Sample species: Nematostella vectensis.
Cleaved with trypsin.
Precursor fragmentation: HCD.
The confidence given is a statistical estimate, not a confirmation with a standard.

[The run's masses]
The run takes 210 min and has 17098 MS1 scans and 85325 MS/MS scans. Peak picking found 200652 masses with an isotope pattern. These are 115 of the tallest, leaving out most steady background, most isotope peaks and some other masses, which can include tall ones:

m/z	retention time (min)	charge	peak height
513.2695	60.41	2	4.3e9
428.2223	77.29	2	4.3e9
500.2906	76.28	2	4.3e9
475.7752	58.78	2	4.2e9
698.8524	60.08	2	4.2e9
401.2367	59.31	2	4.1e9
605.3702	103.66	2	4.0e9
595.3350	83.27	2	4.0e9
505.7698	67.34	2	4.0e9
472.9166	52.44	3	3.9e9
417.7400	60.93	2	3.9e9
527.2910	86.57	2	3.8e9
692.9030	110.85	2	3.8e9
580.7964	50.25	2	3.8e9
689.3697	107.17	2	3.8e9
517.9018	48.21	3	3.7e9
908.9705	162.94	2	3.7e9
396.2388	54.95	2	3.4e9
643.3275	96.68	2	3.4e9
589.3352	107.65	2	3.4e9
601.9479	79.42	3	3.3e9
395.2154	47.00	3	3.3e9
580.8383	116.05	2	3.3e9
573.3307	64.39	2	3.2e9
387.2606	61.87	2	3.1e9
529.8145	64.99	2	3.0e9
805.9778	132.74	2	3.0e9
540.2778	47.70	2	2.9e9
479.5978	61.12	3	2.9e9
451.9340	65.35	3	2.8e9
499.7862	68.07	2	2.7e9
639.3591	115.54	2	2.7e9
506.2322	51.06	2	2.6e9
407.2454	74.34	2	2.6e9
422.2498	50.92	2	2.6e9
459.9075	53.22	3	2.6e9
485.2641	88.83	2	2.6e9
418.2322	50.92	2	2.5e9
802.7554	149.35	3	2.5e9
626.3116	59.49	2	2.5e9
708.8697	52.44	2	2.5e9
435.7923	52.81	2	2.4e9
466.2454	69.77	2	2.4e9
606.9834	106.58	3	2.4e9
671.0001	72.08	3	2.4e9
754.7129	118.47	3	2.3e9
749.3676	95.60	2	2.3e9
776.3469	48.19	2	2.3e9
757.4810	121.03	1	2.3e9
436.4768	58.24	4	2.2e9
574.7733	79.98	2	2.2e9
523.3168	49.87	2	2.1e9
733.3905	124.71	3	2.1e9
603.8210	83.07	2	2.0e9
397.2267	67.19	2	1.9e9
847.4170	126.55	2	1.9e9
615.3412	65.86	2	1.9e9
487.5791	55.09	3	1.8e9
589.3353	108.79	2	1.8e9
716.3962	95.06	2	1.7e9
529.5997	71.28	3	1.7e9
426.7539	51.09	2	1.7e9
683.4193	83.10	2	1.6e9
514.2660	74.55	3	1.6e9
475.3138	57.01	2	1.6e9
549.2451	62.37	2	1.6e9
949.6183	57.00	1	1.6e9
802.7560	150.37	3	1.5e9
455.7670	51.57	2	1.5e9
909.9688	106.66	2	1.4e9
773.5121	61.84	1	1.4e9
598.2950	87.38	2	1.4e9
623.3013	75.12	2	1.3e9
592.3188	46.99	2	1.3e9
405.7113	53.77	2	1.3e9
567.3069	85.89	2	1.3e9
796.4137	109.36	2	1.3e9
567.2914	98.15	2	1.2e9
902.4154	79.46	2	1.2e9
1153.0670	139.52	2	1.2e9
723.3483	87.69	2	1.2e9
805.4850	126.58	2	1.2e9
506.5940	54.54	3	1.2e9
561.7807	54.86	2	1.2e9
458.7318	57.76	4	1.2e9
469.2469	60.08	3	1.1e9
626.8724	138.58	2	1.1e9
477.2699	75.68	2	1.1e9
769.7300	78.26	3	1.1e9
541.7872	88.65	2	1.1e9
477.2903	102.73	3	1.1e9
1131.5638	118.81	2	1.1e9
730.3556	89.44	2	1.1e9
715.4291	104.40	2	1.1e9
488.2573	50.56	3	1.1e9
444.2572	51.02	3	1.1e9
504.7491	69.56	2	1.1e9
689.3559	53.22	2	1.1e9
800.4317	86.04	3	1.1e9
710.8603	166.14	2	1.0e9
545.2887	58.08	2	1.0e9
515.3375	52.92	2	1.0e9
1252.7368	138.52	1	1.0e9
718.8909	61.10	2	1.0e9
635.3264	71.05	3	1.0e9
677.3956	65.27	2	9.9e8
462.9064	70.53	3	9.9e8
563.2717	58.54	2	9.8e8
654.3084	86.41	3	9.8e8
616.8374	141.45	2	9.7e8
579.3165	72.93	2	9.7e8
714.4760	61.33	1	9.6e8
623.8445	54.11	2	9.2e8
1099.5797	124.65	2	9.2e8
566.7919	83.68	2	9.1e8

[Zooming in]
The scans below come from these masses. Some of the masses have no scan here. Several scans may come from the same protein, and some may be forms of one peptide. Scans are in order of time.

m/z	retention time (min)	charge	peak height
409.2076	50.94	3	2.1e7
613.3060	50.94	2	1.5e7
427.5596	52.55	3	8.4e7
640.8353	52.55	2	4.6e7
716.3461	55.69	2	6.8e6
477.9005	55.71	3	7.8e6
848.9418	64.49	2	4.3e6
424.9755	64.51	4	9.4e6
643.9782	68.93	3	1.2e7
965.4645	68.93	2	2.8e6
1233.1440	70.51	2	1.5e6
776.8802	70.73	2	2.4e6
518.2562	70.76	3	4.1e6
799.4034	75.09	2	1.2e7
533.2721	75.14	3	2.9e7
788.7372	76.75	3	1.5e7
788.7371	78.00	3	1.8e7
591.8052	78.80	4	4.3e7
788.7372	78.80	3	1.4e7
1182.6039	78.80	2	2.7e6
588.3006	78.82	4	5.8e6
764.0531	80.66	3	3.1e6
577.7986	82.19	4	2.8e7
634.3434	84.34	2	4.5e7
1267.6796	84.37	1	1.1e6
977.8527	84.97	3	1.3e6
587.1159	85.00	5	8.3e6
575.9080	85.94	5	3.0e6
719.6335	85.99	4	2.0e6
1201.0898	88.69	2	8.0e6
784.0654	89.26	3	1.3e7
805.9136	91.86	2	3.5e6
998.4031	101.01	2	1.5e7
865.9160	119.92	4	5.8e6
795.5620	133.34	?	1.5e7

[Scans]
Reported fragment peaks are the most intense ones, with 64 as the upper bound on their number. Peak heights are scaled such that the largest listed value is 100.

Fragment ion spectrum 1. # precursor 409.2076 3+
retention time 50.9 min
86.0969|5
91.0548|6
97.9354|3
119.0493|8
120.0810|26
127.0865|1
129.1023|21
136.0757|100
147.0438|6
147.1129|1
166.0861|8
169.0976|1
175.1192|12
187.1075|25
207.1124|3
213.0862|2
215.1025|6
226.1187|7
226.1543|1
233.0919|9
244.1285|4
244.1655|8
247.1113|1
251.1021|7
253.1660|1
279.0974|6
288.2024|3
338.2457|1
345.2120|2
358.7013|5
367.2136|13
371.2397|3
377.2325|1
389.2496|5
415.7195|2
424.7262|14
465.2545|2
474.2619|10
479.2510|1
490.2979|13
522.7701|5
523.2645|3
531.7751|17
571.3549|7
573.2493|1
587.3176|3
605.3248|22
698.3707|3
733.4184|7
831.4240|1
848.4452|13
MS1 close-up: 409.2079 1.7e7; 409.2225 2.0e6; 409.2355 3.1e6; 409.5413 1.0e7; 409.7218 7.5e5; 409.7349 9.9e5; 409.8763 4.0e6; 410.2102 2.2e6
Assignment: YDVDKDTTLR - firm, 99%
From: Voltage-dependent anion-selective channel protein 2 (NEMVEDRAFT_v1g194326, A7SWS9)
Peak identities:
ion	m/z
immonium Y	136.08
int. DV-CO	187.11
y5	605.32
y9 2+	531.78
y7 2+	424.73
y6 2+	367.21
y4	490.30
y7	848.45
y1	175.12
y8 2+	474.26
a2	251.10
y6	733.42
int. DV	215.10
b2	279.10
y9-H2O 2+	522.77
y3	389.25
y6-NH3 2+	358.70
immonium L/I	86.10
int. DK	244.13
y9-NH3 2+	523.26
y5-H2O	587.32
y3-H2O	371.24
y2	288.20
y7-H2O 2+	415.72
y8-H2O 2+	465.25
y7-NH3	831.42

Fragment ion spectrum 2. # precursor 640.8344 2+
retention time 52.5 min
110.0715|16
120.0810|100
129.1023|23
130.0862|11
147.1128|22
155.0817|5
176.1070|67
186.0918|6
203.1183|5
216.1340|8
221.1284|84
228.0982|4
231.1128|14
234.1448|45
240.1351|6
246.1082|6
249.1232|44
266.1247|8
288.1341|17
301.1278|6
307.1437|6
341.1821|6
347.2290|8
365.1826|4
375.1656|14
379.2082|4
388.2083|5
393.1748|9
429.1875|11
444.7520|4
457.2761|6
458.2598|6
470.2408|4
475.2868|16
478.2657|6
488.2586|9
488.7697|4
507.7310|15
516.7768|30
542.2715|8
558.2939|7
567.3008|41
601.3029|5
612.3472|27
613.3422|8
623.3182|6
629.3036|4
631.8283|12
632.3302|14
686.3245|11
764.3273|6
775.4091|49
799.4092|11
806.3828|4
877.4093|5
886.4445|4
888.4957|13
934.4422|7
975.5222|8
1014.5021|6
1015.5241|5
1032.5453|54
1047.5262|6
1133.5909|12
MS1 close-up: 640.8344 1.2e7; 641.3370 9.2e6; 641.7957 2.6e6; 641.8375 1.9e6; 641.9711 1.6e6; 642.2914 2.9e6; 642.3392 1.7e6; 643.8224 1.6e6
Assignment: FTGSIYHQISK - firm, 99%
From: Voltage-dependent anion-selective channel protein 2 (NEMVEDRAFT_v1g194326, A7SWS9)
Peak identities:
ion	m/z
immonium F	120.08
a2	221.13
y9	1032.55
y6	775.41
y2	234.14
b2	249.12
y10 2+	567.30
y9 2+	516.78
y5	612.35
y1-H2O	129.10
y1	147.11
b3-H2O	288.13
immonium H	110.07
y4	475.29
parent-H2O 2+ iso1	632.33
b2-H2O	231.11
b4-H2O	375.17
y7	888.50
parent-H2O 2+	631.83
y10	1133.59
y1-NH3	130.09
int. YHQ	429.19
b4	393.17
y2-H2O	216.13
y3	347.23
y8	975.52
int. HQ	266.12
int. IYHQ	542.27
y10-H2O 2+	558.29
b8	934.44
int. YH	301.13
int. TGS	246.11
y4-H2O	457.28
y4-NH3	458.26
b9	1047.53
y6 2+	388.21
y9-NH3	1015.52
b7	806.38
int. TGS-H2O	228.10
int. HQI	379.21
a4	365.18
y7 2+	444.75

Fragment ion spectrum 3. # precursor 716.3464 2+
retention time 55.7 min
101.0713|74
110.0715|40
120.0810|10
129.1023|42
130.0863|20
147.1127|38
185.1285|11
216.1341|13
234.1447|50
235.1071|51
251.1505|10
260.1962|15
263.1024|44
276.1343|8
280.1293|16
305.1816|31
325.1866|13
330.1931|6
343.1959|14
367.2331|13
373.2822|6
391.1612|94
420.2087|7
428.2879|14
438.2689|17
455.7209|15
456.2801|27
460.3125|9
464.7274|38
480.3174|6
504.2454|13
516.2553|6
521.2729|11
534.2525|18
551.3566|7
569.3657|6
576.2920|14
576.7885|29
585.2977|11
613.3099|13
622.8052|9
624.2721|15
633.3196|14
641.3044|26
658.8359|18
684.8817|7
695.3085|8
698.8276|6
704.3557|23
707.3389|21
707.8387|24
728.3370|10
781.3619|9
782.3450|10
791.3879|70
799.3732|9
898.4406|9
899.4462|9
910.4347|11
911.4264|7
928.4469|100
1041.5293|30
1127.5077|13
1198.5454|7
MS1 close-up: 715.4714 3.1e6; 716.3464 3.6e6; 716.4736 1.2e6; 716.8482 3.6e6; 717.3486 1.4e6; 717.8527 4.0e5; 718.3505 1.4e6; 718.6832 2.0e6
Assignment: DFQIHSAVNDASK - firm, 99%
From: Voltage-dependent anion-selective channel protein 2 (NEMVEDRAFT_v1g194326, A7SWS9)
Peak identities:
ion	m/z
y9	928.45
b3	391.16
immonium Q	101.07
y8	791.39
a2	235.11
y2	234.14
b2	263.10
y1-H2O	129.10
immonium H	110.07
y9 2+	464.73
y1	147.11
y3	305.18
y10	1041.53
y11-NH3 2+	576.79
b5	641.30
parent-NH3 2+	707.84
y7	704.36
parent-H2O 2+	707.34
y1-NH3	130.09
y12 2+	658.84
y5	534.25
y9-H2O 2+	455.72
b5-NH3	624.27
y11-H2O 2+	576.29
y6	633.32
b10	1127.51
a5	613.31
y2-H2O	216.13
b4	504.25
y11 2+	585.30
y9-H2O	910.43
y10 2+	521.27
b7-NH3	782.35
immonium F	120.08
b6	728.34
int. IH	251.15
b7	799.37
b7-H2O	781.36
b8 iso1	899.45
b8	898.44
int. FQ	276.13
y9-NH3	911.43
y4	420.21
b11	1198.55

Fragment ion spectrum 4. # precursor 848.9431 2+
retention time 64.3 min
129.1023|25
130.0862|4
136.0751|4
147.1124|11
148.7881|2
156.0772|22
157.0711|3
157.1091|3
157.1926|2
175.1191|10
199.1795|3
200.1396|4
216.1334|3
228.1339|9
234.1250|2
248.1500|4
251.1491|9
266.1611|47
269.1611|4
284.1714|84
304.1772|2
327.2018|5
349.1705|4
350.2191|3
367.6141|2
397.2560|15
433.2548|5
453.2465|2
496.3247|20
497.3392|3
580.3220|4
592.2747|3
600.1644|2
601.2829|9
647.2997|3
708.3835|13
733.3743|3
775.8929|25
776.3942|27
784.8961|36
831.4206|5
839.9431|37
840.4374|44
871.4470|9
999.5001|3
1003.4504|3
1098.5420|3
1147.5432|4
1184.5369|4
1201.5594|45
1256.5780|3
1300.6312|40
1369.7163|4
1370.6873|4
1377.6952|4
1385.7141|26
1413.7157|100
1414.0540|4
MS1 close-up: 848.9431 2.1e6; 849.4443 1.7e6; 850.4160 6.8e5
Assignment: RYIFQYQSDVIHK - firm, 99%
From: Vitellogenin (NEMVEDRAFT_v1g205229, A7S177)
Peak identities:
ion	m/z
b11	1413.72
y2	284.17
y2-H2O	266.16
b9	1201.56
parent-NH3 2+	840.44
b10	1300.63
parent-H2O 2+	839.94
b12 2+ iso1	776.39
a11	1385.71
y1-H2O	129.10
b12 2+	775.89
y4	496.32
y3	397.26
b5	708.38
y1	147.11
b6	871.45
int. IH	251.15
b9 2+	601.28
b3	433.25
immonium Y	136.08
b4	580.32
y1-NH3	130.09
b9-NH3	1184.54
b7	999.50
int. VIH	350.22
b9-H2O 2+	592.27

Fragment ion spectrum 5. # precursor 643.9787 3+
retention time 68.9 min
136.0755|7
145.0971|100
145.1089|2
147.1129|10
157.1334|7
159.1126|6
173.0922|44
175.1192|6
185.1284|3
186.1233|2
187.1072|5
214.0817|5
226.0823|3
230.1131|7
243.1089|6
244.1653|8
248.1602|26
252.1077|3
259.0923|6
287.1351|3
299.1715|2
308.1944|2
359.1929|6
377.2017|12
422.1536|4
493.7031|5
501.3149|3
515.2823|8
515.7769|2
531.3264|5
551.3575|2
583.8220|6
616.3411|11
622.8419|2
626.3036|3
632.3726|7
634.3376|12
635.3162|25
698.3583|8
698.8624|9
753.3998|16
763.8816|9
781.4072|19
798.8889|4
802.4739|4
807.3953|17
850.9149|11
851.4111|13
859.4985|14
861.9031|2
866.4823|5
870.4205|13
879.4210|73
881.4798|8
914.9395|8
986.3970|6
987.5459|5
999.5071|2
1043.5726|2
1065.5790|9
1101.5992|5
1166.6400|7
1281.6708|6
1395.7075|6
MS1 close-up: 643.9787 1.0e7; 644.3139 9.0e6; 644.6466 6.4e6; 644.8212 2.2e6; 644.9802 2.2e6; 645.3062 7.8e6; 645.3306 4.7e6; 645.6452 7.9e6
Assignment: TAGSSMNDTGKVFGSLETK - firm, 99%
From: Voltage-dependent anion-selective channel protein 2 (NEMVEDRAFT_v1g194326, A7SWS9)
Peak identities:
ion	m/z
a2	145.10
y17 2+	879.42
b2	173.09
y2	248.16
y7	781.41
y15 2+	807.40
y17-H2O 2+	870.42
y16 2+ iso1	851.41
y3	377.20
y6	634.34
y16 2+	850.91
y1	147.11
y13 2+ iso1	698.86
y14 2+	763.88
y13 2+	698.36
y18 2+	914.94
y11	1166.64
b3	230.11
y13	1395.71
y3-H2O	359.19
y12	1281.67
y11 2+	583.82
y15-NH3 2+	798.89
int. GK	186.12
Apparently also in the isolation window: AINQGGLTSVGIR (2+, m/z 643.37): y1 175.12, b2 185.13, b3 299.17, y5 531.33, y6 632.37, y8 802.47, y9 859.50, y11 1101.60

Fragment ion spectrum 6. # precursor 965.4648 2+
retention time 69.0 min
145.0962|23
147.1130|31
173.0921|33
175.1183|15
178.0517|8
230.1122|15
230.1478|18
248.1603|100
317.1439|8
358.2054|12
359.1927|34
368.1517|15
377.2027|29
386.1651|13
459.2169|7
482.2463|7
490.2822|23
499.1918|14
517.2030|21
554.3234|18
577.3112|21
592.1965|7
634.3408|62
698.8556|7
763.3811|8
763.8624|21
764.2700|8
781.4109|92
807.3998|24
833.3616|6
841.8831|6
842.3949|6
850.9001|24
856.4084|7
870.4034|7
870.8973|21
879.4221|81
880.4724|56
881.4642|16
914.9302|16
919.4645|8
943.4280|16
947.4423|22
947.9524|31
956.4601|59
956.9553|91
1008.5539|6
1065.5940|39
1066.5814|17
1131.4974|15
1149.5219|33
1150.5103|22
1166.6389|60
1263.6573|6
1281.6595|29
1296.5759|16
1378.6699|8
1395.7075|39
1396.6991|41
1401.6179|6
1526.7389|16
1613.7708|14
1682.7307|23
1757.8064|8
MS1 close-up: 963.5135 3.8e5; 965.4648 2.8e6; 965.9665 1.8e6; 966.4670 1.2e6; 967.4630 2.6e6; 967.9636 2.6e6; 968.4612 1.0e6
The same neutral mass as scan 5, in a different charge state and at about the same time. The peaks in common include scan 5's y7, y11, y12, y13, y15 2+, y16 2+, y17 2+ and y18 2+.
Assignment: TAGSSMNDTGKVFGSLETK - firm, 99%
From: Voltage-dependent anion-selective channel protein 2 (NEMVEDRAFT_v1g194326, A7SWS9)
Peak identities:
ion	m/z
y2	248.16
y7	781.41
parent-NH3 2+	956.96
y17 2+	879.42
y6	634.34
y11	1166.64
parent-H2O 2+	956.46
y8	880.47
y13 iso1	1396.70
y13	1395.71
y10	1065.59
y3-H2O	359.19
b12	1149.52
b2	173.09
y1	147.11
y3	377.20
y12	1281.66
y15 2+	807.40
y16 2+	850.90
b17	1682.73
y4	490.28
a2	145.10
y14 2+	763.86
y5	577.31
y17-NH3 2+	870.90
b6-H2O	517.20
y2-H2O	230.15
y14	1526.74
y18 2+	914.93
b13	1296.58
b12-H2O	1131.50
b3	230.11
y15	1613.77
b5-H2O	386.17
y13-NH3	1378.67
b4	317.14
y17	1757.81
b8	764.27
y7-H2O	763.38
y17-H2O 2+	870.40
y9	1008.55
b17 2+	841.88
y16-NH3 2+	842.39
b17-NH3 2+	833.36
y12-H2O	1263.66

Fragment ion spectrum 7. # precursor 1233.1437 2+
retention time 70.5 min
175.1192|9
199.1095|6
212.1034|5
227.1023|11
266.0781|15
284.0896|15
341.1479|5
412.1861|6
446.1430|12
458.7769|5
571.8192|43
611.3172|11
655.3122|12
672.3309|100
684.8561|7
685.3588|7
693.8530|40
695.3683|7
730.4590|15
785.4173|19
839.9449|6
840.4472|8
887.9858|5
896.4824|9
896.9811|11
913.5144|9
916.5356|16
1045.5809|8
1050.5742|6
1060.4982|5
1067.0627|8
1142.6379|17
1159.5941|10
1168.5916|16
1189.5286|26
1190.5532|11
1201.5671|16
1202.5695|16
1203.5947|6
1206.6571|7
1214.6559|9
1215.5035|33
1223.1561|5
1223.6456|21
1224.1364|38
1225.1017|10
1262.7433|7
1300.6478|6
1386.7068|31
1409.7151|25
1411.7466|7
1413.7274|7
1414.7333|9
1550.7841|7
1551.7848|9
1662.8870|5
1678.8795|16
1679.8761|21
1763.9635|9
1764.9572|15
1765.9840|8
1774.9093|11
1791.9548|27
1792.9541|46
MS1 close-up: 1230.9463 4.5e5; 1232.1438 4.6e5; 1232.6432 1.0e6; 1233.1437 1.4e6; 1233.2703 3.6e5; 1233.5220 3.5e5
Assignment: RYIFQYQSDVIHKIPNEANK via the M+2 peak - good, 90%
From: Vitellogenin (NEMVEDRAFT_v1g205229, A7S177)
Peak identities:
ion	m/z
y6	672.33
b14 iso1	1792.95
b14	1791.95
parent-NH3 2+	1223.65
b13 iso1	1679.88
y7	785.42
b13	1678.88
b9 iso1	1202.57
b9	1201.57
a14 iso1	1764.96
y6-NH3	655.31
b14-NH3	1774.91
b14 2+ iso1	896.98
a14	1763.96
b12 iso1	1551.78
b14 2+	896.48
b11 iso1	1414.73
y8	913.51
b13 2+ iso1	840.45
b11	1413.73
b12	1550.78
y11	1262.74
y9	1050.57
int. PNEA	412.19
b13 2+	839.94
b10	1300.65
parent-H2O 2+	1223.16
int. PNE	341.15

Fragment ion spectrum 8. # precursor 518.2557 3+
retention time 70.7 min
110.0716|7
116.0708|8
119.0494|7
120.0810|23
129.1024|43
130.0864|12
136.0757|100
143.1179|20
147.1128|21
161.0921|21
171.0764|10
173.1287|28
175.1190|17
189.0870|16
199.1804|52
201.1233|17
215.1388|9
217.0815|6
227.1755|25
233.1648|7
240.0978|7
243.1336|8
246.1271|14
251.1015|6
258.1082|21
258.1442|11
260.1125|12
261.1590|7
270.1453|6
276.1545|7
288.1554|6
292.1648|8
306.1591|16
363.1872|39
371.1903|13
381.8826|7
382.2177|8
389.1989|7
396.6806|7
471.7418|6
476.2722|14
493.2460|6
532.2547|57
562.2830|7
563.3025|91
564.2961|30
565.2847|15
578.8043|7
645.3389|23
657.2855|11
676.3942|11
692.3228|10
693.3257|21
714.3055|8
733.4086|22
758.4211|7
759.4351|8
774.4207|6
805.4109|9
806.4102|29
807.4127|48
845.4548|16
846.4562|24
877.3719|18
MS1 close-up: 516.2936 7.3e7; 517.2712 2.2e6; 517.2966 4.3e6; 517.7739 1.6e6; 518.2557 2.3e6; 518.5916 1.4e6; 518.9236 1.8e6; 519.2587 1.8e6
Assignment: YKYSDYGISLSEK - firm, 99%
From: Voltage-dependent anion-selective channel protein 2 (NEMVEDRAFT_v1g194326, A7SWS9)
Peak identities:
ion	m/z
immonium Y	136.08
y5	563.30
y1-H2O	129.10
y3	363.19
y7	733.41
y1	147.11
b7	877.37
y4	476.27
y1-NH3	130.09
y2-H2O	258.14
y6	676.39
b5	657.29
b2	292.16
y2	276.15
int. SLS	288.16
int. SLS-H2O	270.15

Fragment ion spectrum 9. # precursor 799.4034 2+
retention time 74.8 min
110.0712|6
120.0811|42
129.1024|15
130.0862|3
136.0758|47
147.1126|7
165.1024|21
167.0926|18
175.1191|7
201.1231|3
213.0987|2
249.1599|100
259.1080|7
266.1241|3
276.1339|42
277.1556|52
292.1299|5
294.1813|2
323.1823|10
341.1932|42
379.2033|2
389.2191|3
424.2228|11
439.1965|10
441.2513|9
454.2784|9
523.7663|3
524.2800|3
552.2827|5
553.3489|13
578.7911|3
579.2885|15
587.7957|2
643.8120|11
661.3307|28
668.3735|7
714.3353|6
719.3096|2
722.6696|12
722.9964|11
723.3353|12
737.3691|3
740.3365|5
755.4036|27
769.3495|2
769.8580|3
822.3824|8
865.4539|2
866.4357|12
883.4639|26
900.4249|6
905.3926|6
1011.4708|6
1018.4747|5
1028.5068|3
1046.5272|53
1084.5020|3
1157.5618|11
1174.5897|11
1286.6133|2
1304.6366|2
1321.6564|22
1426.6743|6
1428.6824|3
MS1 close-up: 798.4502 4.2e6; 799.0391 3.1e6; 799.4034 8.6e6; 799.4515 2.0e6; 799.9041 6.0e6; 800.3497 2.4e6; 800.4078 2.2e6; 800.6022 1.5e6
Assignment: YIFQYQSDVIH[Carbamidomethyl]K - good, 90%
From: Vitellogenin (NEMVEDRAFT_v1g205229, A7S177)
Peak identities:
ion	m/z
a2	249.16
y8	1046.53
b2	277.16
immonium Y	136.08
int. FQ	276.13
y2	341.19
immonium F	120.08
y10 2+	661.33
y6	755.40
y7	883.46
y10	1321.66
y9-NH3 2+	579.29
y1-H2O	129.10
y4	553.35
y7-NH3	866.44
y9-NH3	1157.56
y9	1174.59
b3	424.22
int. FQY	439.20
y2-H2O	323.18
y3	454.28
y1	147.11
y5	668.37
immonium H	110.07
b4	552.28
int. QY	292.13
y1-NH3	130.09
int. IFQ	389.22
y9-H2O 2+	578.79
y8 2+	523.77
y8-H2O	1028.51
y10-NH3	1304.64
y9 2+	587.80
y7-H2O	865.45

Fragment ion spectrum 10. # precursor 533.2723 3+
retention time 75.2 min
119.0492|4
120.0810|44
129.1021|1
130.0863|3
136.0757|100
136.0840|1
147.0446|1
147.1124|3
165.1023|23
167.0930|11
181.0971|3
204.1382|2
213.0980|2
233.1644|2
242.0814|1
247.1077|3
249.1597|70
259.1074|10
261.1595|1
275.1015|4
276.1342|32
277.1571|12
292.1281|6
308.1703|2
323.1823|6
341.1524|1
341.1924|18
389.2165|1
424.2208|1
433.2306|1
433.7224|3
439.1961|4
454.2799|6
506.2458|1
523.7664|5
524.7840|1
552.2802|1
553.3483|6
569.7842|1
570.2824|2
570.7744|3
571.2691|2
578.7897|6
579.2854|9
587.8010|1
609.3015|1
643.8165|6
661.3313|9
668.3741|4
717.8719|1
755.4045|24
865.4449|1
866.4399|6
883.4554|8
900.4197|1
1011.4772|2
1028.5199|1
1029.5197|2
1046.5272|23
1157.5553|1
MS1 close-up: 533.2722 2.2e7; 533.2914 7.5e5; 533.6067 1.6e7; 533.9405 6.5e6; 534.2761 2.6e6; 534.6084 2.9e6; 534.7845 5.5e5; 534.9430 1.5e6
The same neutral mass as scan 9, in a different charge state and at about the same time. Shared peaks include that scan's y4, y5, y6, y7, y8, y8 2+, y9 2+ and y10 2+.
Assignment: YIFQYQSDVIH[Carbamidomethyl]K - fair, 75%; or something unlisted - speculative, 25%
From: Vitellogenin (NEMVEDRAFT_v1g205229, A7S177), if the peptide is right
Peak identities:
ion	m/z
immonium Y	136.08
a2	249.16
immonium F	120.08
int. FQ	276.13
y6	755.40
y8	1046.53
y2	341.19
b2	277.16
y9-NH3 2+	579.29
y10 2+	661.33
y7	883.46
y3	454.28
y7-NH3	866.44
int. QY	292.13
y9-H2O 2+	578.79
y4	553.35
y2-H2O	323.18
y8 2+	523.77
y5	668.37
int. FQY	439.20
y7-NH3 2+	433.72
y1-NH3	130.09
y1	147.11
int. IF-CO	233.16
int. IH[Carbamidomethyl]	308.17
int. IFQ	389.22
b4	552.28
y11 2+	717.87
y9-NH3	1157.56
int. IF	261.16
y7-H2O 2+	433.23
y1-H2O	129.10
y7-H2O	865.44
b3	424.22
y8-H2O	1028.52
y9 2+	587.80

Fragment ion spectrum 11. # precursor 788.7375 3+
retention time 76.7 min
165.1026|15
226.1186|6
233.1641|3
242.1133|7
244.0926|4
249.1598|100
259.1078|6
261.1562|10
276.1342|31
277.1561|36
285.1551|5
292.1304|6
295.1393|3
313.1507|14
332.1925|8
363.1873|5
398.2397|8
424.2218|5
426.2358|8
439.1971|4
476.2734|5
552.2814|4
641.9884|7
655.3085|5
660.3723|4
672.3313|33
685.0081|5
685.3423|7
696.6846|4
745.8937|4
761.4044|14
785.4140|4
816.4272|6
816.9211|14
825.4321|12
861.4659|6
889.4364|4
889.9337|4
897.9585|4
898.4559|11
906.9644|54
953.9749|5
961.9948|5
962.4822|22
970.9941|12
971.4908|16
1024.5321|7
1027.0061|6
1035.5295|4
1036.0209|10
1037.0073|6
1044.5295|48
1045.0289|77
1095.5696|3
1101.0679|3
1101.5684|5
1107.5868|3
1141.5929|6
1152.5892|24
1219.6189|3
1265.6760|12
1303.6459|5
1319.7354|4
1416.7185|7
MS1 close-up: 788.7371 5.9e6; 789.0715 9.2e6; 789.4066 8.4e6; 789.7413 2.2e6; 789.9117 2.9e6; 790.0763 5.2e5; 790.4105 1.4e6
Assignment: YIFQYQSDVIH[Carbamidomethyl]KIPNEANK - tentative, 40%; or YIFQYQSDVIHK[Carbamidomethyl]IPNEANK - speculative, 30%; or something unlisted - speculative, 30%
From: Vitellogenin (NEMVEDRAFT_v1g205229, A7S177), if the peptide is right
Peak identities (best match):
ion	m/z
a2	249.16
y17 2+ iso1	1045.03
y15 2+	906.96
y17 2+	1044.53
b2	277.16
y6	672.33
int. FQ	276.13
y16-NH3 2+	962.48
y16 2+ iso1	971.49
y14-NH3 2+	816.92
y13 2+	761.40
y16 2+	970.99
y14 2+	825.43
y15-NH3 2+	898.46
y17-NH3 2+	1036.02
y2	261.16
y3	332.19
int. QY	292.13
y14-H2O 2+	816.43
b3	424.22
y18 2+ iso1	1101.57
y6-NH3	655.31
y16-H2O 2+	961.99
y11	1319.74
y15-H2O 2+	897.96
y7	785.41
y17 3+	696.68
b4	552.28
int. FQY	439.20
int. NE	244.09
y17-H2O 2+	1035.53
y11 2+	660.37
y9	1107.59
y18 2+	1101.07

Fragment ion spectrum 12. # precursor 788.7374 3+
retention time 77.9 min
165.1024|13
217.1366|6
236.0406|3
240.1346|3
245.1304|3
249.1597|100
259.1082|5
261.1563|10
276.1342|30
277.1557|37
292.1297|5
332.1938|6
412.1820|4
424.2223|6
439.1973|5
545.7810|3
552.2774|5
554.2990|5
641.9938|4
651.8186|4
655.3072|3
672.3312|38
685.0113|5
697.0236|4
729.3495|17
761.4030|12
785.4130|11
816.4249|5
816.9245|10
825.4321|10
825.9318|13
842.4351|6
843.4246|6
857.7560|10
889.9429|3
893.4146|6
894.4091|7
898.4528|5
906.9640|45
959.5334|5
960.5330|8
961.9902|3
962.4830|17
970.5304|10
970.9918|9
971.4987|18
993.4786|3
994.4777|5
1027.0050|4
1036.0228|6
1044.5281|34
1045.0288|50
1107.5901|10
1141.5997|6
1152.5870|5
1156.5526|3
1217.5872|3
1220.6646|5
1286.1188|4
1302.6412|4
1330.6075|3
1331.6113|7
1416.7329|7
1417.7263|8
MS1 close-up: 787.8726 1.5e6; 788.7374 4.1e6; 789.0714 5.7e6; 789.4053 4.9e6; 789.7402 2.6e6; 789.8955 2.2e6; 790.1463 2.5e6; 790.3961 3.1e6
Compared with scan 9, this peptide measures about 766.40 Da heavier. Shared peaks include scan 9's b2, b3 and b4. Moved by the same mass, divided by the ion's charge: scan 9's y2 to 1107.59 (y9 here), y3 to 1220.66 (y10 here), y8 2+ to 906.96 (y15 2+ here), y9 2+ to 970.99 (y16 2+ here), y10 2+ to 1044.53 (y17 2+ here).
Assignment: YIFQYQSDVIHK[Carbamidomethyl]IPNEANK - fair, 70%; or something unlisted - speculative, 30%
From: Vitellogenin (NEMVEDRAFT_v1g205229, A7S177), if the peptide is right
Peak identities:
ion	m/z
a2	249.16
y17 2+ iso1	1045.03
y15 2+	906.96
y6	672.33
b2	277.16
y17 2+	1044.53
int. FQ	276.13
y16 2+ iso1	971.50
y16-NH3 2+	962.48
y14 2+ iso1	825.93
y13 2+	761.40
y7	785.41
y9	1107.59
y14-NH3 2+	816.92
y8	970.53
y14 2+	825.43
y2	261.16
y16 2+	970.99
y17-NH3 2+	1036.02
b3	424.22
y3	332.19
y9 2+	554.30
y10	1220.66
y15-NH3 2+	898.45
y14-H2O 2+	816.42
int. QY	292.13
b4	552.28
int. FQY	439.20
int. PNEA	412.18
y16-H2O 2+	961.99
y6-NH3	655.31
y9-NH3 2+	545.78

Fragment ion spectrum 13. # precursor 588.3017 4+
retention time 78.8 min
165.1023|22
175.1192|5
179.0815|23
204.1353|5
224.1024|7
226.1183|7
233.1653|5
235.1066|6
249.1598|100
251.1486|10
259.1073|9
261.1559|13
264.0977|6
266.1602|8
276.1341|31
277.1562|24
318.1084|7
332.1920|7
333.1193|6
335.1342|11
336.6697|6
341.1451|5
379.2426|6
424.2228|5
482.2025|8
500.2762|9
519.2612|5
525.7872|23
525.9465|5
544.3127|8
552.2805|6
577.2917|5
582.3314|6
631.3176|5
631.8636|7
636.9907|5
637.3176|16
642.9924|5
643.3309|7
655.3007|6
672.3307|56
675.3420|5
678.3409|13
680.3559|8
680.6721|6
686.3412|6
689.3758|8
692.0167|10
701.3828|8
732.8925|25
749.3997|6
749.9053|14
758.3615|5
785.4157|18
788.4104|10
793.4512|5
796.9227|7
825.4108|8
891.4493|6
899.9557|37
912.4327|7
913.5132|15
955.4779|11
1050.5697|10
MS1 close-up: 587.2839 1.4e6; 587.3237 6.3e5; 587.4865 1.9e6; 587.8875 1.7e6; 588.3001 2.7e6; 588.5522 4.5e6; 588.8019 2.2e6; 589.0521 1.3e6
Assignment: no reliable match

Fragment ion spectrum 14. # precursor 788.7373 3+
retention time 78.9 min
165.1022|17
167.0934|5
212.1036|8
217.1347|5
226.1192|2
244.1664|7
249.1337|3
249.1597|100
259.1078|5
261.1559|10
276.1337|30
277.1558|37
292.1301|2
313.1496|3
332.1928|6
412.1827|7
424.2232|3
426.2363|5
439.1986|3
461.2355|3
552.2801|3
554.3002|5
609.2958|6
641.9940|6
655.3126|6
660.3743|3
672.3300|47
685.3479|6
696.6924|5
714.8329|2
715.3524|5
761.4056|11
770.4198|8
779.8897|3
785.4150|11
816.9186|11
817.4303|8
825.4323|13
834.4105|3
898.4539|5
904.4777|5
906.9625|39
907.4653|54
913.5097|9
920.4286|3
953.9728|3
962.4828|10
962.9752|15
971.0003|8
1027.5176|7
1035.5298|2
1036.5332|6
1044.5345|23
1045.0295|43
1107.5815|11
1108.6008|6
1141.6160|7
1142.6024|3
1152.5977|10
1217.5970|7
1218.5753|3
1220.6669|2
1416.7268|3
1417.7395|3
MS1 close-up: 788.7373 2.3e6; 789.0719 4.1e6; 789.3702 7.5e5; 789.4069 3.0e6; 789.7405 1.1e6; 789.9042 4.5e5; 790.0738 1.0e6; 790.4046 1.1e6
Relative to scan 9, this peptide measures about 766.40 Da heavier. Recurring here: that scan's b2, b3 and b4. Moved by the same mass, divided by the ion's charge: scan 9's y1 to 913.51 (y8 here), y2 to 1107.58 (y9 here), y3 to 1220.67 (y10 here), y8 2+ to 906.96 (y15 2+ here), y9 2+ to 971.00 (y16 2+ here).
Assignment: YIFQYQSDVIH[Carbamidomethyl]KIPNEANK - good, 90%
From: Vitellogenin (NEMVEDRAFT_v1g205229, A7S177)
Peak identities:
ion	m/z
a2	249.16
y15 2+ iso1	907.47
y6	672.33
y17 2+ iso1	1045.03
y15 2+	906.96
b2	277.16
int. FQ	276.13
y17 2+	1044.53
y14 2+	825.43
y14-NH3 2+	816.92
y9	1107.58
y7	785.42
y13 2+	761.41
y2	261.16
y16-NH3 2+	962.48
y8	913.51
y16 2+	971.00
int. PN	212.10
int. PNEA	412.18
y6-NH3	655.31
y3	332.19
y15-NH3 2+	898.45
y9 2+	554.30
b5	715.35
y17 3+	696.69
int. FQY	439.20
y12-NH3	1417.74
b4	552.28
y11 2+	660.37
y4	461.24
b3	424.22
y10	1220.67
y17-H2O 2+	1035.53
int. QY	292.13

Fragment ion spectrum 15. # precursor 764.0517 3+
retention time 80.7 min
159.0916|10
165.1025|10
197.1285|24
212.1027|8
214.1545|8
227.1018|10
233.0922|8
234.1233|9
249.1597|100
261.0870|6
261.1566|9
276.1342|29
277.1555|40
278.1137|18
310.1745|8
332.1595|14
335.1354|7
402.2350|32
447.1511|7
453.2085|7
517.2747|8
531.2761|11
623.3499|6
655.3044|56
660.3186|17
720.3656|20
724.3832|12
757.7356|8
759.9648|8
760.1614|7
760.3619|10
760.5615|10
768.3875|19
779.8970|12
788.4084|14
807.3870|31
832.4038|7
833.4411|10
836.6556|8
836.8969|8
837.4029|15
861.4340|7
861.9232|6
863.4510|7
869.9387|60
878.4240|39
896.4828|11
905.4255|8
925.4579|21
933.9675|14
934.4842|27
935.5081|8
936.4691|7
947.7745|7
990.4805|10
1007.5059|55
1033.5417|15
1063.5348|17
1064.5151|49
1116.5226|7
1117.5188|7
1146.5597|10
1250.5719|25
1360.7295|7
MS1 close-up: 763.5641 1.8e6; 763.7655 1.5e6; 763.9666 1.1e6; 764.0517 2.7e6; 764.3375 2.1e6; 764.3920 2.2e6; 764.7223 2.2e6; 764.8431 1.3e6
Assignment: YIFQYQSDVIHKIPN[Ammonia-loss]EANK - tentative, 40%; or YIFQYQSDVIHKIPNEAN[Ammonia-loss]K - speculative, 25%; or something unlisted - speculative, 35%
From: Vitellogenin (NEMVEDRAFT_v1g205229, A7S177), if the peptide is right
Peak identities (best match):
ion	m/z
a2	249.16
y15 2+	869.94
y6	655.30
y17 2+	1007.51
b2	277.16
int. FQ	276.13
y16-NH3 2+	925.46
y7	768.39
y9	1033.54
y16 2+	933.97
y14 2+	788.41
y14-NH3 2+	779.90
y13 2+	724.38
y8	896.48
y2	261.16
y9 2+	517.27
y12	1360.73
y15-NH3 2+	861.43
y11 2+	623.35

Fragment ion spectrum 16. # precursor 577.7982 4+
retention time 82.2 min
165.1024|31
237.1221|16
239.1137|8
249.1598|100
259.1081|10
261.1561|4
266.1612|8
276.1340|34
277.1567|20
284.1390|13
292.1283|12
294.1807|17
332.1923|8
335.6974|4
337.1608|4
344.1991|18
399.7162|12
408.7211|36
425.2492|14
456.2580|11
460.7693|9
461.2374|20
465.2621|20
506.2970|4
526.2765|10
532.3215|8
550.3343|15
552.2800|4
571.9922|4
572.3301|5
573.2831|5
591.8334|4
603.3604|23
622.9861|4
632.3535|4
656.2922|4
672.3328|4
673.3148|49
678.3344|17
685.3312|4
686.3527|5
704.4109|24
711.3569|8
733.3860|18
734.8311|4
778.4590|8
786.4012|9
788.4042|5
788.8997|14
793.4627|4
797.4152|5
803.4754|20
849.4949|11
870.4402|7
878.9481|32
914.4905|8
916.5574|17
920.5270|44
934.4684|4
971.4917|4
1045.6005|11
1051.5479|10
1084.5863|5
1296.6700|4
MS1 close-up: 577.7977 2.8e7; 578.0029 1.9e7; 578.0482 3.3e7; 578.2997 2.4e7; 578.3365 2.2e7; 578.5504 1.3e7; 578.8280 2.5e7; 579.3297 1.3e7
Relative to scan 14, the neutral mass is about 56.03 Da lighter. The peaks in common include that scan's b2, b4, y2, y3 and y4. Shifted by that mass, divided by the ion's charge: that scan's y9 to 1051.55, y9 2+ to 526.28, y11 2+ to 632.35, y13 2+ to 733.39, y14 2+ to 797.42.
Assignment: YIFQYQSDVIHKIPN[Deamidated]EANK - good, 95%
From: Vitellogenin (NEMVEDRAFT_v1g205229, A7S177)
Peak identities:
ion	m/z
a2	249.16
y6	673.31
y15 2+	878.95
y4	461.24
b2	277.16
y13 2+	733.39
y14-NH3 2+	788.90
y9 2+	526.28
y9	1051.55
y7	786.40
y8	914.49
y3	332.19
y15-NH3 2+	870.44
y14 2+	797.42
parent-H2O 4+	573.28
y14-H2O 2+	788.40
y2	261.16
y16-NH3 2+	934.47
y6-NH3	656.29
b4	552.28
y6 2+	337.16
y11 2+	632.35

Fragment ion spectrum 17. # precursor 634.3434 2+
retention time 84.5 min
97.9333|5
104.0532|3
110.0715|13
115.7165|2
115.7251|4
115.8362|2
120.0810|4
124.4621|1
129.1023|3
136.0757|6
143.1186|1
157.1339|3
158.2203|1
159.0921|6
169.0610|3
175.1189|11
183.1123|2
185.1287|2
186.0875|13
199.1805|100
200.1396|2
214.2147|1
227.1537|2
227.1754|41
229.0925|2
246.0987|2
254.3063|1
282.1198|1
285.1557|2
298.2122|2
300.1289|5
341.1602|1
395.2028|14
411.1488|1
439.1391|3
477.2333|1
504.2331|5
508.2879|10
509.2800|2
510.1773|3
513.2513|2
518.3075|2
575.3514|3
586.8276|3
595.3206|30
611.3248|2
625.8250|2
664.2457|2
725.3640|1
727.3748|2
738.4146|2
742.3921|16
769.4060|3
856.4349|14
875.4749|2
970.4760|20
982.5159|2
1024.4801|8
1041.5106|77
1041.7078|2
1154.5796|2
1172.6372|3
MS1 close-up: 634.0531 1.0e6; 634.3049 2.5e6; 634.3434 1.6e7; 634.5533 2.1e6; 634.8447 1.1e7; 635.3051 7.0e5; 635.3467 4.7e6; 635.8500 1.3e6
Assignment: LIANNFSLGYR - firm, 99%
From: Voltage-dependent anion-selective channel protein 2 (NEMVEDRAFT_v1g194326, A7SWS9)
Peak identities:
ion	m/z
a2	199.18
y9	1041.51
b2	227.18
y5	595.32
y8	970.48
y6	742.39
y3	395.20
y7	856.43
int. AN	186.09
y1	175.12
y4	508.29
y9-NH3	1024.48
immonium Y	136.08
int. ANN	300.13
immonium F	120.08
int. IA-CO	157.13
b3	298.21
int. IA	185.13
int. NN	229.09
parent-NH3 2+	625.83
y6-NH3	725.36

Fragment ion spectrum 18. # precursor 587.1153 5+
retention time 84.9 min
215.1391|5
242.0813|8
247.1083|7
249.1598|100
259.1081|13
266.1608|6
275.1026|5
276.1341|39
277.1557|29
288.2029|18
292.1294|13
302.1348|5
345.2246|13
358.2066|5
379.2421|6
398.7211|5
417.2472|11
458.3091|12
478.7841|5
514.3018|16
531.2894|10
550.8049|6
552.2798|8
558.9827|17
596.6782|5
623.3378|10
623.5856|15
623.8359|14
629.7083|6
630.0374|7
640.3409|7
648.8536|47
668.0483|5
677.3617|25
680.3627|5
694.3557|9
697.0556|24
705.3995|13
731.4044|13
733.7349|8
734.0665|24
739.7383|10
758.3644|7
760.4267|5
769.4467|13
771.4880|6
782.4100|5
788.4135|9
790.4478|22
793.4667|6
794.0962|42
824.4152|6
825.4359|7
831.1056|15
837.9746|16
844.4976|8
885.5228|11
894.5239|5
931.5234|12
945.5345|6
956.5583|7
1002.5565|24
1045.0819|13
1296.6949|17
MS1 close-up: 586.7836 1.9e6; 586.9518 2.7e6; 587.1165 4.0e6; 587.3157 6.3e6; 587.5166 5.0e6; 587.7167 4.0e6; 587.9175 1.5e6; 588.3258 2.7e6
Against scan 14, this peptide measures about 567.35 Da heavier. Recurring here: that scan's b2 and b4. Moved by the same mass, divided by the ion's charge: that scan's y9 2+ to 837.97 (y14 2+ here), y13 2+ to 1045.08 (y18 2+ here).
Assignment: YIFQYQSDVIHKIPNEANK[Carbamidomethyl]QIGLR - fair, 75%; or something unlisted - speculative, 25%
From: Vitellogenin (NEMVEDRAFT_v1g205229, A7S177), if the peptide is right
Peak identities:
ion	m/z
a2	249.16
y11 2+	648.85
y20 3+	794.10
int. FQ	276.13
b2	277.16
y18 3+	697.06
y2	288.20
y14 3+	558.98
y11	1296.69
y14 2+	837.97
y13 2+	769.45
int. QY	292.13
y12 2+	705.40
y18 2+	1045.08
y3	345.22
y4	458.31
y7	885.52
y19 3+	739.74
b4	552.28
y16 3+ iso1	630.04
y8	956.56
b20 3+	825.44
y11-NH3 2+	640.34
int. IHK	379.24
y6	771.49
int. HK	266.16
y16 3+	629.71
y15 2+	894.52
y17 3+	668.05
y15 3+	596.68
int. SDV	302.13
y13-H2O 2+	760.43
y8 2+	478.78

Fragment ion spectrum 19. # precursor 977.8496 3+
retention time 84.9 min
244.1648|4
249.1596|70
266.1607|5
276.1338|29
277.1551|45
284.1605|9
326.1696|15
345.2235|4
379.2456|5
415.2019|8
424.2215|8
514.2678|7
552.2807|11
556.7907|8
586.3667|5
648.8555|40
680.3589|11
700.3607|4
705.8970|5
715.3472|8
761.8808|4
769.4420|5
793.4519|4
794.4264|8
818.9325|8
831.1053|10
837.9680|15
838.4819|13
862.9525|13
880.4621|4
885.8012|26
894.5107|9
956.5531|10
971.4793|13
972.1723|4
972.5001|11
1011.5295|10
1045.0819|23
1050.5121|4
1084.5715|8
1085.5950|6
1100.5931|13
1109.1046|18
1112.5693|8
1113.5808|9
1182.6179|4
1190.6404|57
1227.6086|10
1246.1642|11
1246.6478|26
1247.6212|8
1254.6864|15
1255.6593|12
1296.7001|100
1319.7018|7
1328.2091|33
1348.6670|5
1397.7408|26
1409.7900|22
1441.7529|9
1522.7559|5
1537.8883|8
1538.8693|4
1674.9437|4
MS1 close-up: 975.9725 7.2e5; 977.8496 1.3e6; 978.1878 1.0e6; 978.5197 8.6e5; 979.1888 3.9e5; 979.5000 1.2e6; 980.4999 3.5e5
Compared with scan 14, this peptide measures about 567.34 Da heavier. Shared peaks include that scan's b2, b3, b4 and b5. Moved by the same mass, divided by the ion's charge: that scan's y9 to 1674.94 (y14 here), y9 2+ to 837.97 (y14 2+ here), y13 2+ to 1045.08 (y18 2+ here), y14 2+ to 1109.10 (y19 2+ here), y15 2+ to 1190.64 (y20 2+ here).
Assignment: YIFQYQSDVIHKIPNEANK[Carbamidomethyl]QIGLR - fair, 70%; or something unlisted - speculative, 30%
From: Vitellogenin (NEMVEDRAFT_v1g205229, A7S177), if the peptide is right
Peak identities:
ion	m/z
y11	1296.70
a2	249.16
y20 2+	1190.64
b2	277.16
y11 2+	648.86
y22 2+	1328.21
int. FQ	276.13
y22 3+	885.80
y18 2+	1045.08
y12	1409.79
y19 2+	1109.10
y21 2+	1254.69
y14 2+	837.97
y19-NH3 2+	1100.59
b4	552.28
y21-NH3 2+	1246.16
parent-NH3 3+ iso1	972.50
y8	956.55
y15 2+	894.51
y13	1537.89
b5	715.35
b3	424.22
y22-NH3 2+	1319.70
y9	1085.60
y13 2+	769.44
b12	1522.76
y5	586.37
int. HK	266.16
int. IHK	379.25
y14	1674.94
b12 2+	761.88
parent-NH3 3+	972.17
y10-NH3	1182.62
y3	345.22

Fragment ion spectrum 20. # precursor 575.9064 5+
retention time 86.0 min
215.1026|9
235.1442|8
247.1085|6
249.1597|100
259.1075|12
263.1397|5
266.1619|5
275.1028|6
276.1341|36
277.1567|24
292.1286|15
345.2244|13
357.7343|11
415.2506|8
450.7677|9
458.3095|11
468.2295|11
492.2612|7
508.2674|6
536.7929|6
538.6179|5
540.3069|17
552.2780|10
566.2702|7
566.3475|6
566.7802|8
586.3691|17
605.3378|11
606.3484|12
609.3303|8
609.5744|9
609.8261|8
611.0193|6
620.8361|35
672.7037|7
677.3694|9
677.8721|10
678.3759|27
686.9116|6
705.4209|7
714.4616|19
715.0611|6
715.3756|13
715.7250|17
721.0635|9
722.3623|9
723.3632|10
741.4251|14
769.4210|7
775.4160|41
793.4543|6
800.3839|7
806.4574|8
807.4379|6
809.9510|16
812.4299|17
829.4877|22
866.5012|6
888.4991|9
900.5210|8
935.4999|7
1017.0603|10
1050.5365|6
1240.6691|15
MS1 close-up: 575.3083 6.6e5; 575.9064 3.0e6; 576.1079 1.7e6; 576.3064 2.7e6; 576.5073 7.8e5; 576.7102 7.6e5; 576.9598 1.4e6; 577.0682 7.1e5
Relative to scan 16, the neutral mass is about 567.33 Da heavier. The peaks in common include that scan's b2 and b4. Moved by the same mass, divided by the ion's charge: that scan's y6 to 1240.67 (y11 here), y6 2+ to 620.84 (y11 2+ here), y9 2+ to 809.95 (y14 2+ here), y13 2+ to 1017.06 (y18 2+ here).
Assignment: YIFQYQSDVIHKIPNEAN[Deamidated]KQIGLR - firm, 99%
From: Vitellogenin (NEMVEDRAFT_v1g205229, A7S177)
Peak identities:
ion	m/z
a2	249.16
y20 3+	775.42
int. FQ	276.13
y11 2+	620.84
y18 3+	678.38
b2	277.16
y7	829.49
y6	714.46
y5	586.37
y14 3+	540.31
y14 2+	809.95
y11	1240.67
int. QY	292.13
y13 2+	741.43
y3	345.22
y4	458.31
y6 2+	357.73
y12 2+ iso1	677.87
b4	552.28
y18 2+	1017.06
int. DV	215.10
y12 2+	677.37
y8 2+	450.77
y19 3+	721.06
y7 2+	415.25
y8	900.52
y16 3+	611.02
y15 2+	866.50
b12 3+	508.27
int. HK	266.16

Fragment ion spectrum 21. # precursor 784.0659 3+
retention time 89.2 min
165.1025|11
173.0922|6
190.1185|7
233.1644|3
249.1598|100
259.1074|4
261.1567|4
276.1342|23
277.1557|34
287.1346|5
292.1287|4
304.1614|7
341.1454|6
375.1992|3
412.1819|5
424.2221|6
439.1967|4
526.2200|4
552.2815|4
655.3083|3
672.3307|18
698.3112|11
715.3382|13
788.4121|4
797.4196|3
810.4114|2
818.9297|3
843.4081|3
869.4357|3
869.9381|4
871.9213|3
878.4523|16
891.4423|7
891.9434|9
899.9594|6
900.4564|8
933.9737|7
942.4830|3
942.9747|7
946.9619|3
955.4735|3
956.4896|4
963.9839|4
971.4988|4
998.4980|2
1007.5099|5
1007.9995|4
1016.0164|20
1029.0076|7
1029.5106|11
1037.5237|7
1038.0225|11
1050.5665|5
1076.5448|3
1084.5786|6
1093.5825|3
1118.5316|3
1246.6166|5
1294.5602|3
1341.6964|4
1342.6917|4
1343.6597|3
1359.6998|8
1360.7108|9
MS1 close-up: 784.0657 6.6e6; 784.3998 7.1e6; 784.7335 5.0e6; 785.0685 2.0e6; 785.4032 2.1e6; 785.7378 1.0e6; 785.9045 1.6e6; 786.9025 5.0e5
Assignment: YIFQYQSDVIHKIPNEANK[Carbamyl] - speculative, 35%; or something unlisted - fair, 65%
From: Vitellogenin (NEMVEDRAFT_v1g205229, A7S177), if the peptide is right
Peak identities:
ion	m/z
a2	249.16
b2	277.16
int. FQ	276.13
b5	715.34
y17 2+ iso1	1038.02
y17-NH3 2+ iso1	1029.51
b5-NH3	698.31
y15-NH3 2+ iso1	891.94
y15 2+ iso1	900.46
y17-NH3 2+	1029.01
y2	304.16
y1	190.12
y15-NH3 2+	891.44
y17 2+	1037.52
y1-NH3	173.09
y15 2+	899.96
int. PNE	341.15
b3	424.22
y2-NH3	287.13
int. PNEA	412.18
int. FQY	439.20
int. QY	292.13
b4	552.28
y16 2+	963.98
y16-NH3 2+	955.47
y9	1093.58
b6	843.41
y3	375.20
y9-NH3	1076.54
y7-H2O	810.41

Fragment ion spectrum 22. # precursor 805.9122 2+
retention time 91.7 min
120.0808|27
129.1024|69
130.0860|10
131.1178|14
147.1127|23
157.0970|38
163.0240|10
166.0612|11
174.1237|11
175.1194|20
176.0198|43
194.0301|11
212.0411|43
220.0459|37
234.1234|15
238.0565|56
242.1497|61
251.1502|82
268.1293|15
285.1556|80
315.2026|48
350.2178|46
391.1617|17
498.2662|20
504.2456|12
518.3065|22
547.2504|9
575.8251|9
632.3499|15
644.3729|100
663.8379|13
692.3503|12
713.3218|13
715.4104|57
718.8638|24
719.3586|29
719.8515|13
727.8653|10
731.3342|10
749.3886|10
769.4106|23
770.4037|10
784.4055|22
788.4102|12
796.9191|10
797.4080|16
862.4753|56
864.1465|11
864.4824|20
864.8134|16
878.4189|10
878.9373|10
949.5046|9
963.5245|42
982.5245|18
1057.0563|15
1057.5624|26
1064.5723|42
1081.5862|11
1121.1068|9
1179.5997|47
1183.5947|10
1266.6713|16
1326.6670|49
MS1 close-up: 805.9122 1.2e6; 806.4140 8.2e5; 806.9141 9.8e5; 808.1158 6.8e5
Assignment: [Carbamyl]-LQFDTTFAPNTGKK - fair, 75%; or something unlisted - speculative, 25%
From: Voltage-dependent anion-selective channel protein 2 (NEMVEDRAFT_v1g194326, A7SWS9), if the peptide is right
Peak identities:
ion	m/z
y6	644.37
b2	285.16
a1	129.10
y7	715.41
y8	862.48
y12	1326.67
y3-NH3	315.20
y11	1179.60
y9	963.52
y10	1064.57
b1	157.10
y13-NH3 2+	719.36
immonium F	120.08
y13-H2O 2+	718.86
y1	147.11
int. PNTGK	498.27
int. QFD	391.16
b2-NH3	268.13
y12 2+	663.84
y13 2+	727.87
b6-H2O	731.33
y1-NH3	130.09
b4	547.25

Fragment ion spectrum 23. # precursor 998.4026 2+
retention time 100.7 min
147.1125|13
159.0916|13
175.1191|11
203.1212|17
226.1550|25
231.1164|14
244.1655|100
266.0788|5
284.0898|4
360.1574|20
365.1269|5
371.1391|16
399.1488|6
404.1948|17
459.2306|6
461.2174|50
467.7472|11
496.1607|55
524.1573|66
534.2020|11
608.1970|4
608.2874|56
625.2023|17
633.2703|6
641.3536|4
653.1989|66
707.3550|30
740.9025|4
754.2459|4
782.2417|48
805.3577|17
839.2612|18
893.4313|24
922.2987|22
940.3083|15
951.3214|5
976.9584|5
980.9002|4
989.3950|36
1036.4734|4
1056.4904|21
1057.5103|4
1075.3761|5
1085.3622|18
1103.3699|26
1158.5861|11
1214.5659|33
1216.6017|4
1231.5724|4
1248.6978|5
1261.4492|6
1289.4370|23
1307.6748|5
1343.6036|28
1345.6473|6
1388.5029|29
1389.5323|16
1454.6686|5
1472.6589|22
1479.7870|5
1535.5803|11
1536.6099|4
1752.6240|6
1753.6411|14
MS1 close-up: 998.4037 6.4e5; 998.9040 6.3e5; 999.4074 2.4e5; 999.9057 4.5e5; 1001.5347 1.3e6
Assignment: C[Pyro-carbamidomethyl]EGGHEEGTYWVFGC[Carbamidomethyl]PK - fair, 70%; or something unlisted - speculative, 30%
From: N.vectensis toxin 5 (A0A5J6KCM0), if the peptide is right
Peak identities:
ion	m/z
y2	244.17
b6	653.20
b5	524.16
y5	608.29
a5	496.16
y4	461.22
b7	782.24
parent-H2O 2+	989.40
y10	1214.57
y6	707.36
b12	1388.50
y11	1343.60
b10	1103.37
y2-H2O	226.16
y7	893.43
b11	1289.44
y12	1472.66
b9-H2O	922.30
y8	1056.49
b8	839.26
b10-H2O	1085.36
a6	625.20
y13 2+	805.36
y3	404.19
b9	940.31
y1	147.11
immonium W	159.09
b13	1535.58
b15	1752.62
a11	1261.45
a10	1075.38
int. FGC[Carbamidomethyl]	365.13
a7	754.25

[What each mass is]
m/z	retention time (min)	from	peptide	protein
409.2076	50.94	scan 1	YDVDKDTTLR	Voltage-dependent anion-selective channel protein 2 (A7SWS9)
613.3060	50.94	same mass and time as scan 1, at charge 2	YDVDKDTTLR	Voltage-dependent anion-selective channel protein 2 (A7SWS9)
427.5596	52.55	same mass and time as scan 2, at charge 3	FTGSIYHQISK	Voltage-dependent anion-selective channel protein 2 (A7SWS9)
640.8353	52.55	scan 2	FTGSIYHQISK	Voltage-dependent anion-selective channel protein 2 (A7SWS9)
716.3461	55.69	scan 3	DFQIHSAVNDASK	Voltage-dependent anion-selective channel protein 2 (A7SWS9)
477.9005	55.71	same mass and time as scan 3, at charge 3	DFQIHSAVNDASK	Voltage-dependent anion-selective channel protein 2 (A7SWS9)
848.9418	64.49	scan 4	RYIFQYQSDVIHK	Vitellogenin (A7S177)
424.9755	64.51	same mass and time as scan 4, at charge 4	RYIFQYQSDVIHK	Vitellogenin (A7S177)
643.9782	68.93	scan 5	TAGSSMNDTGKVFGSLETK	Voltage-dependent anion-selective channel protein 2 (A7SWS9)
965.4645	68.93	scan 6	TAGSSMNDTGKVFGSLETK	Voltage-dependent anion-selective channel protein 2 (A7SWS9)
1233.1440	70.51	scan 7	RYIFQYQSDVIHKIPNEANK via the M+2 peak	Vitellogenin (A7S177)
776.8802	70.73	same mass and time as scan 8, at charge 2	YKYSDYGISLSEK	Voltage-dependent anion-selective channel protein 2 (A7SWS9)
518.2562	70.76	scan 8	YKYSDYGISLSEK	Voltage-dependent anion-selective channel protein 2 (A7SWS9)
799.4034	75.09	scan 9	YIFQYQSDVIH[Carbamidomethyl]K	Vitellogenin (A7S177)
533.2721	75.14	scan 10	YIFQYQSDVIH[Carbamidomethyl]K (uncertain)	Vitellogenin (A7S177), if the peptide is right
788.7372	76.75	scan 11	YIFQYQSDVIH[Carbamidomethyl]KIPNEANK (only a guess)	Vitellogenin (A7S177), if the peptide is right
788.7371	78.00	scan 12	YIFQYQSDVIHK[Carbamidomethyl]IPNEANK (uncertain)	Vitellogenin (A7S177), if the peptide is right
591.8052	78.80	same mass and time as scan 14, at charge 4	YIFQYQSDVIH[Carbamidomethyl]KIPNEANK	Vitellogenin (A7S177)
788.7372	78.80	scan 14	YIFQYQSDVIH[Carbamidomethyl]KIPNEANK	Vitellogenin (A7S177)
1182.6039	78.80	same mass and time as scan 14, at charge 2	YIFQYQSDVIH[Carbamidomethyl]KIPNEANK	Vitellogenin (A7S177)
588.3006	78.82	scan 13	no label	-
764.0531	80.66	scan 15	YIFQYQSDVIHKIPN[Ammonia-loss]EANK (only a guess)	Vitellogenin (A7S177), if the peptide is right
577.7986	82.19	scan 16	YIFQYQSDVIHKIPN[Deamidated]EANK	Vitellogenin (A7S177)
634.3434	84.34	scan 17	LIANNFSLGYR	Voltage-dependent anion-selective channel protein 2 (A7SWS9)
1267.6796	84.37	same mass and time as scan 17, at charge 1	LIANNFSLGYR	Voltage-dependent anion-selective channel protein 2 (A7SWS9)
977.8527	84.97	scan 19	YIFQYQSDVIHKIPNEANK[Carbamidomethyl]QIGLR (uncertain)	Vitellogenin (A7S177), if the peptide is right
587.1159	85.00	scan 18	YIFQYQSDVIHKIPNEANK[Carbamidomethyl]QIGLR (uncertain)	Vitellogenin (A7S177), if the peptide is right
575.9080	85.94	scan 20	YIFQYQSDVIHKIPNEAN[Deamidated]KQIGLR	Vitellogenin (A7S177)
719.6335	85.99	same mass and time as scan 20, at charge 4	YIFQYQSDVIHKIPNEAN[Deamidated]KQIGLR	Vitellogenin (A7S177)
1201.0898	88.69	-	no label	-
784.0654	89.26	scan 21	YIFQYQSDVIHKIPNEANK[Carbamyl] (only a guess)	Vitellogenin (A7S177), if the peptide is right
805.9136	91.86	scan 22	[Carbamyl]-LQFDTTFAPNTGKK (uncertain)	Voltage-dependent anion-selective channel protein 2 (A7SWS9), if the peptide is right
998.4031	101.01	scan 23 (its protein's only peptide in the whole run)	C[Pyro-carbamidomethyl]EGGHEEGTYWVFGC[Carbamidomethyl]PK (uncertain)	N.vectensis toxin 5 (A0A5J6KCM0), if the peptide is right (rests on one peptide)
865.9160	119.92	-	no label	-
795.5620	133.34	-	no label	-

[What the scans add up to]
- Scans 1, 2, 3, 5, 6, 8 and 17: 6 peptides of Voltage-dependent anion-selective channel protein 2 (NEMVEDRAFT_v1g194326, A7SWS9). These scans cover residues 44-75, 165-175, 178-201 and 226-235 of its 284 residues. Scan 22 may belong here too.
- Scans 4, 7, 9, 14, 16 and 20: 5 peptides of Vitellogenin (NEMVEDRAFT_v1g205229, A7S177). These scans cover residues 21-45 of its 1488 residues. Scans 10, 11, 12, 15, 18, 19 and 21 may belong here too.